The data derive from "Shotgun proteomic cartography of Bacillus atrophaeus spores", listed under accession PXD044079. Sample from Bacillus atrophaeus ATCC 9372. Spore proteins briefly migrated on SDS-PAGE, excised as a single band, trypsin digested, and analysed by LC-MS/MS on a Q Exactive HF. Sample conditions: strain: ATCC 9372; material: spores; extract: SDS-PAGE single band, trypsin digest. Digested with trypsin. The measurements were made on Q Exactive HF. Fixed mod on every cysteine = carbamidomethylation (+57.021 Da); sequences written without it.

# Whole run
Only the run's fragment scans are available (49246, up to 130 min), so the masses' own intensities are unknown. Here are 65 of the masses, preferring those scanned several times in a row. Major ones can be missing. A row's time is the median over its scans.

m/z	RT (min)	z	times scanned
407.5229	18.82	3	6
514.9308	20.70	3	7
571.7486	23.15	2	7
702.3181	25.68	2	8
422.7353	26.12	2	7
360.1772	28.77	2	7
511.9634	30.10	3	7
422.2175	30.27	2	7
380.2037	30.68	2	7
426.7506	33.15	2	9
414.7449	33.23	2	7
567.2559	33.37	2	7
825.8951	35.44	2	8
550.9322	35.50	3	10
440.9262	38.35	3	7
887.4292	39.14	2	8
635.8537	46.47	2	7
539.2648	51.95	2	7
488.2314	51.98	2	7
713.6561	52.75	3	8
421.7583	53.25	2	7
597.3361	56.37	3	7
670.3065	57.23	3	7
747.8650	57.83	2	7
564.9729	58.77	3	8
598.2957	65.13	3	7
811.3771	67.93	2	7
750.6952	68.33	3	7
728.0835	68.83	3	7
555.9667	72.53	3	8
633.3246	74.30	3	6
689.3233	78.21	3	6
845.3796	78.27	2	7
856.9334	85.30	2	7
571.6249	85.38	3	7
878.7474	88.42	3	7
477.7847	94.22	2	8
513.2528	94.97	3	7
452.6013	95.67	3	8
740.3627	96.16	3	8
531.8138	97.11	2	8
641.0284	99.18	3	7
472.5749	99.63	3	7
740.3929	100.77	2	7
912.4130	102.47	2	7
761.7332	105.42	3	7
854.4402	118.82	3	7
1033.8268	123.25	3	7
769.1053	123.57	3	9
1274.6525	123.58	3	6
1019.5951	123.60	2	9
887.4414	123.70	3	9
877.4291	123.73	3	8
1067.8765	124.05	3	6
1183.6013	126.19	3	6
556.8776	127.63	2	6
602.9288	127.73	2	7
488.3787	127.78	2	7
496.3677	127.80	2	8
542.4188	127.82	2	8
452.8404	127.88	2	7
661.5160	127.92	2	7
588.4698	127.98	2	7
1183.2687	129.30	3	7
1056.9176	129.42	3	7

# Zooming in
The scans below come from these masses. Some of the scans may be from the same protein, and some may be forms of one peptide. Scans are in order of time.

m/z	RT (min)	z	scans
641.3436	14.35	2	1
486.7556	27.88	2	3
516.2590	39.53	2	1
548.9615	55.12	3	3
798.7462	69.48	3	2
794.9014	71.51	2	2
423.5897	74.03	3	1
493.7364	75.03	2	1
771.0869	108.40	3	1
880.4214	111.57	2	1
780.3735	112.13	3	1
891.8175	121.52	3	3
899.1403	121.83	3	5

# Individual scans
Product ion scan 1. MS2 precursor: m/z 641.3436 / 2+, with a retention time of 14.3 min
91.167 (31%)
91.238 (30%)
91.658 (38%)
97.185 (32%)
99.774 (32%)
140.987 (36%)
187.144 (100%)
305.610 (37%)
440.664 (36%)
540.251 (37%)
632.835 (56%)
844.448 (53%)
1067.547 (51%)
Matches:
#1 TITDRKEYQK | 60%
Protein: AppA (BATR1942_03325, A0ABM5LVI0), if the peptide is right
Peak assignments:
187.144: a2
632.835: parent-17^2+
844.448: b7
1067.547: y8

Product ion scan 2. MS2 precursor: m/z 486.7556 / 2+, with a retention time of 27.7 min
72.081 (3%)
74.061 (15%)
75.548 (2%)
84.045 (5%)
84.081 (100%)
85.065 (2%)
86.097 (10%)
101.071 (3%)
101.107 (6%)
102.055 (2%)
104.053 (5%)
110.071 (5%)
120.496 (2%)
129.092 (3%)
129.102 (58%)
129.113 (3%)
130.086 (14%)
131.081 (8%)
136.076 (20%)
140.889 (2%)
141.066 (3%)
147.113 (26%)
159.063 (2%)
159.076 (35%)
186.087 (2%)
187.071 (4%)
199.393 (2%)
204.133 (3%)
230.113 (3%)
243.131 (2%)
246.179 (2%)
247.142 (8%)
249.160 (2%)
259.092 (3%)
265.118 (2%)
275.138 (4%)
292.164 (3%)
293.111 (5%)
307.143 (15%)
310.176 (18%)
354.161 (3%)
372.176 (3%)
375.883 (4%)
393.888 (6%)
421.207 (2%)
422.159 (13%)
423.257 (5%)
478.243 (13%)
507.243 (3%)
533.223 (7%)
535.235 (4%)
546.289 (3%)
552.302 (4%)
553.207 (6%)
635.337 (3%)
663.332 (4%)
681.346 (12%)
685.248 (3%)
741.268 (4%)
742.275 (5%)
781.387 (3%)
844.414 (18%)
Matches:
#1 KYEEIYK | 99%
Protein: AppA (BATR1942_03325, A0ABM5LVI0)
Peak assignments:
84.081: Imm-K-17
129.102: y1-18
147.113: y1
136.076: Imm-Y
844.414: y6
310.176: y2
130.086: y1-17
478.243: parent-17^2+
422.159: YEE internal
681.346: y5
86.097: Imm-L/I
533.223: b4-17
101.107: a1
423.257: y3
84.045: Imm-E-18
663.332: b5
552.302: y4
535.235: YEEI internal
275.138: b2-17
635.337: a5
292.164: b2
372.176: EEI internal
421.207: b3
102.055: Imm-E

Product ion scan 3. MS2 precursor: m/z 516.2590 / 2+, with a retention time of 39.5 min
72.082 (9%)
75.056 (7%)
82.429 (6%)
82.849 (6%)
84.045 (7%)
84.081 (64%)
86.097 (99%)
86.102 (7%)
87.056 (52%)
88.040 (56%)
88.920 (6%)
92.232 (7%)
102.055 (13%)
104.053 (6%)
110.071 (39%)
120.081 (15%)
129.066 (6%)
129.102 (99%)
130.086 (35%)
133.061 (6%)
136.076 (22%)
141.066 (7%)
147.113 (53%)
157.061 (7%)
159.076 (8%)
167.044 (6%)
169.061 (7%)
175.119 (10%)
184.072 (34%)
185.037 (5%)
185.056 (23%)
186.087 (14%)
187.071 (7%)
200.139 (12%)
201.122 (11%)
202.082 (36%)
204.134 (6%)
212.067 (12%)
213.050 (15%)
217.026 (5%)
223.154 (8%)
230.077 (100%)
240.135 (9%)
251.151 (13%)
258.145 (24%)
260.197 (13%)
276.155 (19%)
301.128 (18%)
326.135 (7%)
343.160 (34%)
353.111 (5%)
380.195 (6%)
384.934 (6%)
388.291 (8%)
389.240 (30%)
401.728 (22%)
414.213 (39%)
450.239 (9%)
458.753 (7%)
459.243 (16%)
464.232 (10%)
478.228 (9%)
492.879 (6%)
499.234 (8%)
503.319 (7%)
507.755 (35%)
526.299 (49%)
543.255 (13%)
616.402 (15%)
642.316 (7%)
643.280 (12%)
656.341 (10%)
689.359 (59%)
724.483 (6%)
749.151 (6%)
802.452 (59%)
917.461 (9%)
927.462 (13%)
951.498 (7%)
Matches:
#1 NDLYHIEK | 90%
Protein: AppA (BATR1942_03325, A0ABM5LVI0)
Peak assignments:
230.077: b2
129.102: y1-18
86.097: Imm-L/I
84.081: Imm-K-17
802.452: y6
689.359: y5
88.040: Imm-D
147.113: y1
87.056: a1
526.299: y4
414.213: LYH internal
110.071: Imm-H
202.082: a2
507.755: parent-17^2+
130.086: y1-17
343.160: b3
389.240: y3
258.145: y2-18
401.728: y6^2+
136.076: Imm-Y
276.155: y2
301.128: YH internal
459.243: y7^2+
213.050: b2-17
251.151: HI internal
543.255: YHIE internal
102.055: Imm-E
643.280: b5
212.067: b2-18
917.461: y7
450.239: y7-18^2+
223.154: HI-28 internal
326.135: b3-17
84.045: Imm-E-18
380.195: HIE internal

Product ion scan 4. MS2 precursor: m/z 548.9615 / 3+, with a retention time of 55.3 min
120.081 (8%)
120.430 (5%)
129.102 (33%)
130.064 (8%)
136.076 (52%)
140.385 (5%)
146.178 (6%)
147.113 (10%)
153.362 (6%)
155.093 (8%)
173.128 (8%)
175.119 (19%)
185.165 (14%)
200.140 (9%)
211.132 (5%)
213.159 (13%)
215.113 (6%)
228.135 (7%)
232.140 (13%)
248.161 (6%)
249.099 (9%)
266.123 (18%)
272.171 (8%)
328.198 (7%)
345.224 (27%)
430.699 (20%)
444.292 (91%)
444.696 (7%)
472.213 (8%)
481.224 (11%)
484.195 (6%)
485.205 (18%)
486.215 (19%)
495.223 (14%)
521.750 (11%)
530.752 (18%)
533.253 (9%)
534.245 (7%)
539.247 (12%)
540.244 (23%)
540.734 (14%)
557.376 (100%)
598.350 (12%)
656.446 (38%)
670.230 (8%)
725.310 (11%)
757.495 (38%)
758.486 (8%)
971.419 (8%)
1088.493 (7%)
Matches:
#1 HQSKDEYTVIVIGR | 99%
Protein: ATP synthase gamma chain (atpG, A0ABN3ZGM3)
Peak assignments:
557.376: y5
444.292: y4
136.076: Imm-Y
656.446: y6
757.495: y7
345.224: y3
486.215: b8-18^2+
175.119: y1
266.123: b2
495.223: b8^2+
185.165: VI-28 internal
213.159: VI internal
232.140: y2
725.310: b6
249.099: b2-17
971.419: b8-18
328.198: y3-17
1088.493: b9
444.696: b7^2+
215.113: y2-17

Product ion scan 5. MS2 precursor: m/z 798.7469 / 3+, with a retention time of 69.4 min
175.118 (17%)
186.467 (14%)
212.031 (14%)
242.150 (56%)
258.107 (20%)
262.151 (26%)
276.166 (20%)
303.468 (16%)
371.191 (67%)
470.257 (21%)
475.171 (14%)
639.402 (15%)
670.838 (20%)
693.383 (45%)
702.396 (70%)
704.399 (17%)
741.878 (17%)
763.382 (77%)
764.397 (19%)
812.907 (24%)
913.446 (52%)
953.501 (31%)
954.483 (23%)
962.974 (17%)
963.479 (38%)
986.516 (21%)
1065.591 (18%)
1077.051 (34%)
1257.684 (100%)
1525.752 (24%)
Matches:
#1 IQEVVSNVGQGSGSVNHPMLVSR | 99%
Protein: ATP synthase gamma chain (atpG, A0ABN3ZGM3)
Peak assignments:
763.382: y15^2+
702.396: y6
371.191: b3
242.150: b2
913.446: y18^2+
963.479: y19^2+ 13C
1077.051: y21^2+
953.501: y8
262.151: y2
812.907: y16^2+
1525.752: y15
954.483: y19-17^2+
470.257: b4
258.107: QE internal
670.838: y13^2+
175.118: y1
962.974: y19^2+

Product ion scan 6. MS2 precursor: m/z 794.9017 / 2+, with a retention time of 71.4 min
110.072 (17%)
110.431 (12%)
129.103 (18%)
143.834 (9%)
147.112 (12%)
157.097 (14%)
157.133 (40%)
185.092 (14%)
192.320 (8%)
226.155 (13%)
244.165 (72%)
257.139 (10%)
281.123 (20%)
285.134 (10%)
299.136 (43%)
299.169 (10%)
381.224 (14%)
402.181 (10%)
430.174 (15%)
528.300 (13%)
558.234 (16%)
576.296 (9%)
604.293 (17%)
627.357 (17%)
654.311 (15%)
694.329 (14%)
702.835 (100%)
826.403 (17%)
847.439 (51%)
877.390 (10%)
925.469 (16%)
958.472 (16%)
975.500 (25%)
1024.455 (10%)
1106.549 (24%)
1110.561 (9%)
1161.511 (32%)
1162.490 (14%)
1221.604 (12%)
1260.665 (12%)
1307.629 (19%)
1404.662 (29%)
Matches:
#1 AIPSNMQGYVFHPK | 99%
Protein: AppA (BATR1942_03325, A0ABM5LVI0)
Peak assignments:
702.835: y12^2+
244.165: y2
847.439: y7
299.136: PSN internal
157.133: a2
1404.662: y12
975.500: y8
1106.549: y9
281.123: PSN-18 internal
1307.629: y11
129.103: y1-18
627.357: y5
110.072: Imm-H
558.234: PSNMQ internal
958.472: y8-17
430.174: PSNM internal
654.311: y11^2+
185.092: PS internal
694.329: y12-17^2+
157.097: PS-28 internal
381.224: y3
226.155: y2-18
528.300: y4
147.112: y1
257.139: FH-28 internal
285.134: FH internal

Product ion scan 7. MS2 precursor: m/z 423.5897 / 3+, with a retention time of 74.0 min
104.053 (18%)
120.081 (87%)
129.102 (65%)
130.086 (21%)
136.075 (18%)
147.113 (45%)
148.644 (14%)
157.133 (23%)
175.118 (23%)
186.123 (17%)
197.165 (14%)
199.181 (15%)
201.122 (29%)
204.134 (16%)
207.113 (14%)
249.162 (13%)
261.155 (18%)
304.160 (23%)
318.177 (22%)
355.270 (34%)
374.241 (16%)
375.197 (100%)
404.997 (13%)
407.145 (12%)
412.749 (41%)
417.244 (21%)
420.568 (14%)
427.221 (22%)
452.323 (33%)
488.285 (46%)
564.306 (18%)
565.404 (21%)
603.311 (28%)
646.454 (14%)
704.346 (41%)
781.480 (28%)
Matches:
#1 KLLPLTDLGGGGK | 99%
Protein: ATP synthase gamma chain (atpG, A0ABN3ZGM3)
Peak assignments:
375.197: y5
129.102: y1-18
488.285: y6
147.113: y1
355.270: b3
452.323: b4
781.480: b7
603.311: y7
318.177: y4
427.221: PLTD internal
565.404: b5
130.086: y1-17
261.155: y3
186.123: y2-18
204.134: y2

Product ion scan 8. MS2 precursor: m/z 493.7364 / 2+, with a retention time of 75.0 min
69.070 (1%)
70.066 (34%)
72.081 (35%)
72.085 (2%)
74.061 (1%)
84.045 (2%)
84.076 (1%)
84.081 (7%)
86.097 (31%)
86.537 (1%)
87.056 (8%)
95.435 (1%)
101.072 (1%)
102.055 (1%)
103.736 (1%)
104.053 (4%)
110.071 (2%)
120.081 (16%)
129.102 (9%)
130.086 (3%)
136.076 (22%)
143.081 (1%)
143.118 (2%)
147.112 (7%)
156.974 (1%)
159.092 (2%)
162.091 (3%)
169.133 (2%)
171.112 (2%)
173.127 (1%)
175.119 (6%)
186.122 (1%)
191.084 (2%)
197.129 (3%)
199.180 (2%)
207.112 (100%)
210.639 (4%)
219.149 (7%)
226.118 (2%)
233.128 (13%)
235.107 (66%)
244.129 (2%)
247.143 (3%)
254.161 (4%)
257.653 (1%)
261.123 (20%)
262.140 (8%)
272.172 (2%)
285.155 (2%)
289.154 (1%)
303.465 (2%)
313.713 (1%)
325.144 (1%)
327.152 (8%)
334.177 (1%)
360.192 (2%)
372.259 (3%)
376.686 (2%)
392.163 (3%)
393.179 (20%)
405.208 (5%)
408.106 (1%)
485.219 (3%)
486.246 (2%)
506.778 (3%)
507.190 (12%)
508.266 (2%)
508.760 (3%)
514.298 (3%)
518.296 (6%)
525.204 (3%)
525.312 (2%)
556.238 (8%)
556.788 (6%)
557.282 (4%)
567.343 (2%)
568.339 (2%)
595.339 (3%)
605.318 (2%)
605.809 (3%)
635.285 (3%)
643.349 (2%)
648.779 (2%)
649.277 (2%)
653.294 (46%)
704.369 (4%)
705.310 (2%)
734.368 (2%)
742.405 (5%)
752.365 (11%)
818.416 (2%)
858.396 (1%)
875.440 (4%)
Matches:
#1 SFVPYMDK | 99%
Protein: ATP synthase gamma chain (atpG, A0ABN3ZGM3)
Peak assignments:
207.112: a2
235.107: b2
653.294: y5
72.081: Imm-V
70.066: Imm-P
136.076: Imm-Y
261.123: PY internal
393.179: y3
120.081: Imm-F
233.128: PY-28 internal
507.190: PYMD internal
752.365: y6
129.102: y1-18
327.152: y5^2+
556.238: y4
262.140: y2
147.112: y1
84.081: Imm-K-17
219.149: FV-28 internal
104.053: Imm-M
392.163: PYM internal
635.285: y5-18
485.219: parent-17^2+
130.086: y1-17
247.143: FV internal
197.129: VP internal
244.129: y2-18
169.133: VP-28 internal
360.192: VPY internal
376.686: y6^2+
334.177: b3

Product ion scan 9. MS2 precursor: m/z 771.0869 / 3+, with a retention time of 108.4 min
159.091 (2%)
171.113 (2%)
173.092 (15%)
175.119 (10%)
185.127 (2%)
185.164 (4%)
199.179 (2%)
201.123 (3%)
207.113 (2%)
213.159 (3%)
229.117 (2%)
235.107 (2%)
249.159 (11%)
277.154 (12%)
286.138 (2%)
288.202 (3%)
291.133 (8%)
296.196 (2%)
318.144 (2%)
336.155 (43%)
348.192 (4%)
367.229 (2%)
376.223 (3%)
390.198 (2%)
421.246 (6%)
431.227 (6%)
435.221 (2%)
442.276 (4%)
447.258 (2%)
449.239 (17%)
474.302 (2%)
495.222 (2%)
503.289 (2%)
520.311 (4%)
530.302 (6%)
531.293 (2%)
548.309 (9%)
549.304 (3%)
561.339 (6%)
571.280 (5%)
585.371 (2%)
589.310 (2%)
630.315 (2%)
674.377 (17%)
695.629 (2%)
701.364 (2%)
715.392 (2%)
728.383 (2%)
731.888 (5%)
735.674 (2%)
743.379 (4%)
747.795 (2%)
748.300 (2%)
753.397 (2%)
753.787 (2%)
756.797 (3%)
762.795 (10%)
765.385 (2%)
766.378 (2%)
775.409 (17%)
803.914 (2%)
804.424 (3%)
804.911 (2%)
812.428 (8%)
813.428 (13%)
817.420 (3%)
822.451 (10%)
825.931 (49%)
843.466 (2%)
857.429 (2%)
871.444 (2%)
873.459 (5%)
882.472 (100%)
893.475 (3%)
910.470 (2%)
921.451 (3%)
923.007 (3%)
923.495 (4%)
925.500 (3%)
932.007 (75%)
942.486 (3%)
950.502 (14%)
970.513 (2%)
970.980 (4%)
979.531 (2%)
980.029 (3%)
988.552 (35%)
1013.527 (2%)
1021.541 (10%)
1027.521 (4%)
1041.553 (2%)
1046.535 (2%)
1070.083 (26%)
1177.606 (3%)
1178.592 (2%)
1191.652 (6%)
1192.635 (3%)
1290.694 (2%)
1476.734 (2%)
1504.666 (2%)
Matches:
#1 TAYLVITSDRGLAGAFNSSVLR | 99%
Protein: ATP synthase gamma chain (atpG, A0ABN3ZGM3)
Peak assignments:
882.472: y17^2+
932.007: y18^2+
825.931: y16^2+
336.155: b3
988.552: y19^2+
1070.083: y20^2+
449.239: b4
775.409: y15^2+
674.377: y13^2+
173.092: b2
950.502: y9
277.154: YL internal
249.159: YL-28 internal
1021.541: y10
822.451: y7
175.119: y1
548.309: b5
1191.652: y12
530.302: b5-18
561.339: y5
421.246: a4
431.227: b4-18
873.459: y17-18^2+
731.888: y14^2+
185.164: LV-28 internal
348.192: AYL internal
923.495: y18-17^2+
520.311: a5
1177.606: b11
213.159: LV internal
376.223: YLV internal
893.475: y8
923.007: y18-18^2+
980.029: y19-17^2+
817.420: y16-17^2+
288.202: y2
804.424: y7-18
589.310: b11^2+
318.144: b3-18
474.302: y4
235.107: AY internal
207.113: AY-28 internal
979.531: y19-18^2+
447.258: AYLV internal
1290.694: b12
910.470: b18-18^2+
701.364: b14-17^2+
185.127: LA internal
Another precursor seems to contribute: GIDLSQIPTGDPLGR, charge 2, m/z 769.91; its peaks: b2 171.113, b3 286.138, y4 442.276, y8 812.428, b9 925.500

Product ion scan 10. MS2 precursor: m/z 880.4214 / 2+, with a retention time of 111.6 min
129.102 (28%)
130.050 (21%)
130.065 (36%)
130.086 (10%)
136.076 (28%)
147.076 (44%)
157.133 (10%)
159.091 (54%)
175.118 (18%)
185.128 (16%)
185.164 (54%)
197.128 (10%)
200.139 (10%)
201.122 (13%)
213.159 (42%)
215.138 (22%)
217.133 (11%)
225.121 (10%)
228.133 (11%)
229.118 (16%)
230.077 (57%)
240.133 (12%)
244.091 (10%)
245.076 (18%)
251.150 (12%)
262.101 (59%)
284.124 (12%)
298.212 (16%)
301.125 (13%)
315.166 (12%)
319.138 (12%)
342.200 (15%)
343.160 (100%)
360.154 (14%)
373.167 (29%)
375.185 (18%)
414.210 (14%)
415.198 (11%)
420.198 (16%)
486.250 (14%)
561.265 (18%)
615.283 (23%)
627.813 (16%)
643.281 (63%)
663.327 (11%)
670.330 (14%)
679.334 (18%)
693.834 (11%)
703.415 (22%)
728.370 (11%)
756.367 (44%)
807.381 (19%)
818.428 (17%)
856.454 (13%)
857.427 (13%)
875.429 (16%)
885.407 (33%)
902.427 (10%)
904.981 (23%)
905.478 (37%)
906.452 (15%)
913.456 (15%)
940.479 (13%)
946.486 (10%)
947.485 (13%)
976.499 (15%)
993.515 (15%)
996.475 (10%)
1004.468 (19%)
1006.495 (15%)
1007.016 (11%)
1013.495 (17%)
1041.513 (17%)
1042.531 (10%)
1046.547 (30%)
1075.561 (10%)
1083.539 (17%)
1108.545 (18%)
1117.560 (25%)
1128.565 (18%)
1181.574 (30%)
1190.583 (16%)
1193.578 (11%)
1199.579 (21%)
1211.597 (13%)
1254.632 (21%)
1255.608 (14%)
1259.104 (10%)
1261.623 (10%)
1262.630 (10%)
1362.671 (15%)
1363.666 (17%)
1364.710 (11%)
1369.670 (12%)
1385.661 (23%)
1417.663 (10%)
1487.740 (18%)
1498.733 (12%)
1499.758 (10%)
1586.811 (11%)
Against scan 3, the neutral mass is about 728.32 Da heavier. Recurring here: that scan's b2, b3 and b5. Moved by the same mass: that scan's y1 to 875.429 (y6 here), y2 to 1004.468 (y7 here), y3 to 1117.560 (y8 here), y4 to 1254.632 (y9 here), y5 to 1417.663 (y10 here).
Matches:
#1 NDLYHIEKWWLDQ | 90%
Protein: AppA (BATR1942_03325, A0ABM5LVI0)
Peak assignments:
343.160: b3
643.281: b5
262.101: y2
230.077: b2
159.091: Imm-W
756.367: b6
147.076: y1
885.407: b7
1181.574: b9-18
373.167: WW internal
136.076: Imm-Y
1117.560: y8
615.283: a5
1385.661: b10
1254.632: y9
130.050: y1-17
1199.579: b9
807.381: b12^2+
1004.468: y7
561.265: y4
375.185: y3
245.076: y2-17
1013.495: b8
229.118: DL internal
875.429: y6
627.813: y9^2+
414.210: LYH internal
486.250: WWL internal
857.427: y6-18
201.122: DL-28 internal
1498.733: b11
251.150: HI internal
315.166: a3
415.198: WLD internal
728.370: a6
244.091: y2-18
996.475: b8-17
1417.663: y10

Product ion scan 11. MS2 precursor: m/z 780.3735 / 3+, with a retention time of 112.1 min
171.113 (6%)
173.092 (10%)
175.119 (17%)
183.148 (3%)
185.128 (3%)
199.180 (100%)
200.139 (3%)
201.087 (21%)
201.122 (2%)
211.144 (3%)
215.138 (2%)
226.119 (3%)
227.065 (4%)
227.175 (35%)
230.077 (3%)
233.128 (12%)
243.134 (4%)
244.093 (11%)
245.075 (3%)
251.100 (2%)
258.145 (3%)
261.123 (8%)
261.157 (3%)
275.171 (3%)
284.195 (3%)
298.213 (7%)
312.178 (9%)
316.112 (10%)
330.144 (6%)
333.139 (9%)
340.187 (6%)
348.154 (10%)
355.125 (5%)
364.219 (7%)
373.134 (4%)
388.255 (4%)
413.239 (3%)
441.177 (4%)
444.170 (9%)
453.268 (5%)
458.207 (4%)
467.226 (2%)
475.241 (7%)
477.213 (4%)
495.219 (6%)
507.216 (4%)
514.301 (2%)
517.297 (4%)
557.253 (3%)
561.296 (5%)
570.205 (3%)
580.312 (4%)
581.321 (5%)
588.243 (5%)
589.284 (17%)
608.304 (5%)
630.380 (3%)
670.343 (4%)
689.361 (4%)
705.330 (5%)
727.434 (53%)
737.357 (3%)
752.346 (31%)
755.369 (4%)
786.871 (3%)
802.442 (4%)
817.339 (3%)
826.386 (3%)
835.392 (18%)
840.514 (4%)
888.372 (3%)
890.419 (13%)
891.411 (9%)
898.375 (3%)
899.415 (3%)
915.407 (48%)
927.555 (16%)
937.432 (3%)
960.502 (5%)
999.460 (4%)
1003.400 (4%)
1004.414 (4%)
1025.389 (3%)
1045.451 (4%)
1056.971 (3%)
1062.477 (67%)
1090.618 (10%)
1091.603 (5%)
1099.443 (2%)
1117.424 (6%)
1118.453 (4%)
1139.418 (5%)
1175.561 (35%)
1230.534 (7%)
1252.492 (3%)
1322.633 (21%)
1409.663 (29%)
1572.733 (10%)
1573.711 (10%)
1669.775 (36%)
Matches:
#1 LIAEDQPYSFLFYYNYHR | 99%
Protein: AppA (BATR1942_03325, A0ABM5LVI0)
Peak assignments:
199.180: a2
1062.477: y7
915.407: y6
1669.775: y12
227.175: b2
1175.561: y8
752.346: y5
1409.663: y10
1322.633: y9
201.087: AE internal
835.392: y12^2+
589.284: y4
175.119: y1
890.419: y13-18^2+
233.128: PY-28 internal
244.093: DQ internal
316.112: AED internal
1572.733: y11
173.092: AE-28 internal
348.154: PYS internal
312.178: y2
444.170: AEDQ internal
261.123: PY internal
475.241: y3
298.213: b3
330.144: PYS-18 internal
588.243: FYYN internal
355.125: EDQ-18 internal
608.304: PYSFL internal
705.330: y10^2+
1045.451: y7-17
227.065: ED-18 internal
670.343: b6
373.134: EDQ internal
458.207: y6^2+
441.177: YYN internal
1056.971: y16^2+
261.157: FL internal
826.386: y12-18^2+
899.415: y13^2+
185.128: IA internal
786.871: y11^2+
898.375: y6-17
226.119: QP internal
245.075: ED internal
251.100: YS internal

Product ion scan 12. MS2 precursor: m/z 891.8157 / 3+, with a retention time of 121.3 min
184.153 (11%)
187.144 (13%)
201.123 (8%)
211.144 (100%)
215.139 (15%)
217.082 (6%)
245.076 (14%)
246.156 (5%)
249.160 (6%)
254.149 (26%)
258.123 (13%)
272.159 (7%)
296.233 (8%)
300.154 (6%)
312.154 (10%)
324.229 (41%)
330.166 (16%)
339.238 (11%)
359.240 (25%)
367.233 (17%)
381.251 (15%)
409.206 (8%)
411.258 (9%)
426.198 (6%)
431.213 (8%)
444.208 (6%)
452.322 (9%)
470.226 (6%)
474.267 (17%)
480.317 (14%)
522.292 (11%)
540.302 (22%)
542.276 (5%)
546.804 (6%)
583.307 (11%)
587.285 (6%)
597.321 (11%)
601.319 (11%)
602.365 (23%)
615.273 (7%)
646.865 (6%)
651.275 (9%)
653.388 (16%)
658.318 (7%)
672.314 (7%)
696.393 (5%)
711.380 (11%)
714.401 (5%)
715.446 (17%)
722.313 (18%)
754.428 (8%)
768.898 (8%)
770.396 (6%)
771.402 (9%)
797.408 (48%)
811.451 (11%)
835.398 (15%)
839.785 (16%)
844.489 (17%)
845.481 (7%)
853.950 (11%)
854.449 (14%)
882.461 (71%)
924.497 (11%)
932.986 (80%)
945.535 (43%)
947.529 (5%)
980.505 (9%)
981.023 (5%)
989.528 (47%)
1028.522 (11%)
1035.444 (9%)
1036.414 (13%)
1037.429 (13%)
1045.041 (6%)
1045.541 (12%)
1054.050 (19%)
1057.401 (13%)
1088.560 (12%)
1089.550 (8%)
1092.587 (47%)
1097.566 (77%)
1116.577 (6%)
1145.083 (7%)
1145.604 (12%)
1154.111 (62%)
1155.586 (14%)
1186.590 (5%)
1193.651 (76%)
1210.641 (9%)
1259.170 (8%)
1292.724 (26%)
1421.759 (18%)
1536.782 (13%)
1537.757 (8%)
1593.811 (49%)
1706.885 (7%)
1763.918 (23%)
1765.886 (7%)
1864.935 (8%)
Matches:
#1 GVPIISELTGLGDEVTFTEIKDLAR | 99%
Protein: ATP synthase gamma chain (atpG, A0ABN3ZGM3)
Peak assignments:
211.144: PI internal
932.986: y17^2+
1097.566: y20^2+
1193.651: y10
882.461: y16^2+
1154.111: y21^2+
1593.811: y14
797.408: y14^2+
989.528: y18^2+
945.535: y8
324.229: PII internal
1292.724: y11
254.149: b3
359.240: y3
1763.918: y16
602.365: y5
540.302: PIISE internal
1054.050: y19^2+
1421.759: y12
474.267: y4
367.233: b4
715.446: y6
844.489: y7
653.388: PIISEL internal
839.785: y23^3+
215.139: LT internal
245.076: DE internal
854.449: y15^2+ 13C
480.317: b5
187.144: LT-28 internal
1536.782: y13
1145.604: y21-17^2+
1088.560: y20-18^2+
1045.541: y19-17^2+
711.380: y12^2+
853.950: y15^2+
597.321: y10^2+
339.238: a4
1210.641: y22^2+
452.322: a5
411.258: PIIS internal
431.213: SELT internal
201.123: IS internal
1259.170: y23^2+
768.898: y13^2+
1706.885: y15
272.159: LTG internal
546.804: y9^2+
1045.041: y19-18^2+
646.865: y11^2+
300.154: DLA internal
696.393: b7
246.156: y2
981.023: y18-17^2+
Another precursor seems to contribute: ESIAQVAAISAADEEVGSLIAEAM(ox)ER, charge 3, m/z 892.77; its peaks: b2 217.082, b3 330.166, y5 651.275, y6 722.313, y7 835.398

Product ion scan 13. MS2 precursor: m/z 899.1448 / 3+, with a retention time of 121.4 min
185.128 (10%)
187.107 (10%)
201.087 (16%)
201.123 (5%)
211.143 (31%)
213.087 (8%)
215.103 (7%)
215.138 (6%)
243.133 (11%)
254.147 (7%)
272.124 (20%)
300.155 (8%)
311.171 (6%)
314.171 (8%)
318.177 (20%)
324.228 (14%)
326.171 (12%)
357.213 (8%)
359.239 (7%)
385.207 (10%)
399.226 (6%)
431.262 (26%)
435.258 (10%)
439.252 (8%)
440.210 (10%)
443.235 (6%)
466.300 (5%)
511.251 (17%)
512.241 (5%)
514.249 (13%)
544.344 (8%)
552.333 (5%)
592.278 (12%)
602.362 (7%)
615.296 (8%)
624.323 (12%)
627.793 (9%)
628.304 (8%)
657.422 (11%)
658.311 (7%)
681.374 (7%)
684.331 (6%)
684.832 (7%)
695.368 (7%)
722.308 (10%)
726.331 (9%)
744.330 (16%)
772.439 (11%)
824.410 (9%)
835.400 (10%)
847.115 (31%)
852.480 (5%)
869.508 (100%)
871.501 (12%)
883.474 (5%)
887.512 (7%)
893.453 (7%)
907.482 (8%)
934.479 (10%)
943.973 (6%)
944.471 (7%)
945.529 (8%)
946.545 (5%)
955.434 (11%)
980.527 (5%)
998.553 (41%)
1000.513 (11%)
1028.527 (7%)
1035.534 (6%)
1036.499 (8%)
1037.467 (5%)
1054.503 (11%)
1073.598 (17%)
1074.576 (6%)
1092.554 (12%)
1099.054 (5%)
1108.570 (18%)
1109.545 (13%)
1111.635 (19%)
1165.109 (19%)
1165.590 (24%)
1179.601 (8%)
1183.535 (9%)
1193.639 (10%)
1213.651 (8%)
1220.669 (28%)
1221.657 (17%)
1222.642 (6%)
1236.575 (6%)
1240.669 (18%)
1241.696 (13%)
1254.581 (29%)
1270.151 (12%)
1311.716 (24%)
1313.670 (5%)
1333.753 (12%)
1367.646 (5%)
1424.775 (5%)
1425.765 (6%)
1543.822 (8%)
Matches:
#1 GVPIISELTGLGDEVTFTEIKDLAR, carrying a sodium ion in place of a proton (+21.982 Da) at an undetermined site | 40%
Protein: ATP synthase gamma chain (atpG, A0ABN3ZGM3), if the peptide is right
Peak assignments:
847.115: y23^3+
1165.109: y21^2+
1108.570: y20^2+
1221.657: y22^2+
1270.151: y23^2+
1000.513: y18^2+
1193.639: y10
945.529: y8
944.471: y17^2+ 13C
359.239: y3
602.362: y5
254.147: b3
893.453: y16^2+
1074.576: y9-18
943.973: y17^2+

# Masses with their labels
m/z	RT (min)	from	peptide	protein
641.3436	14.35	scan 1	TITDRKEYQK (uncertain)	AppA (A0ABM5LVI0), if the peptide is right
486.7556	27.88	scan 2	KYEEIYK	AppA (A0ABM5LVI0)
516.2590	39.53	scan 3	NDLYHIEK	AppA (A0ABM5LVI0)
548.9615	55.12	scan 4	HQSKDEYTVIVIGR	atpG
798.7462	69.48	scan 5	IQEVVSNVGQGSGSVNHPMLVSR	atpG
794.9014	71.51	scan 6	AIPSNMQGYVFHPK	AppA (A0ABM5LVI0)
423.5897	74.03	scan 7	KLLPLTDLGGGGK	atpG
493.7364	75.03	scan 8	SFVPYMDK	atpG
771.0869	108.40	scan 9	TAYLVITSDRGLAGAFNSSVLR	atpG
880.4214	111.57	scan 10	NDLYHIEKWWLDQ	AppA (A0ABM5LVI0)
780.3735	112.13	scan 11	LIAEDQPYSFLFYYNYHR	AppA (A0ABM5LVI0)
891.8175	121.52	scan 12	GVPIISELTGLGDEVTFTEIKDLAR	atpG
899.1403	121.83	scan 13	GVPIISELTGLGDEVTFTEIKDLAR, carrying a sodium ion in place of a proton (+21.982 Da) at an undetermined site (only a guess)	atpG, if the peptide is right

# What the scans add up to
- Scans 2, 3, 6, 10 and 11: 5 peptides of AppA (BATR1942_03325, A0ABM5LVI0). These scans cover residues 490-541 of its 541 residues. Scan 1 may belong here too.
- Scans 4, 5, 7, 8, 9 and 12: 6 peptides of ATP synthase gamma chain (atpG, A0ABN3ZGM3). These scans cover residues 41-71, 76-97, 107-120, 130-154 and 187-199 of its 286 residues. Scan 13 may belong here too.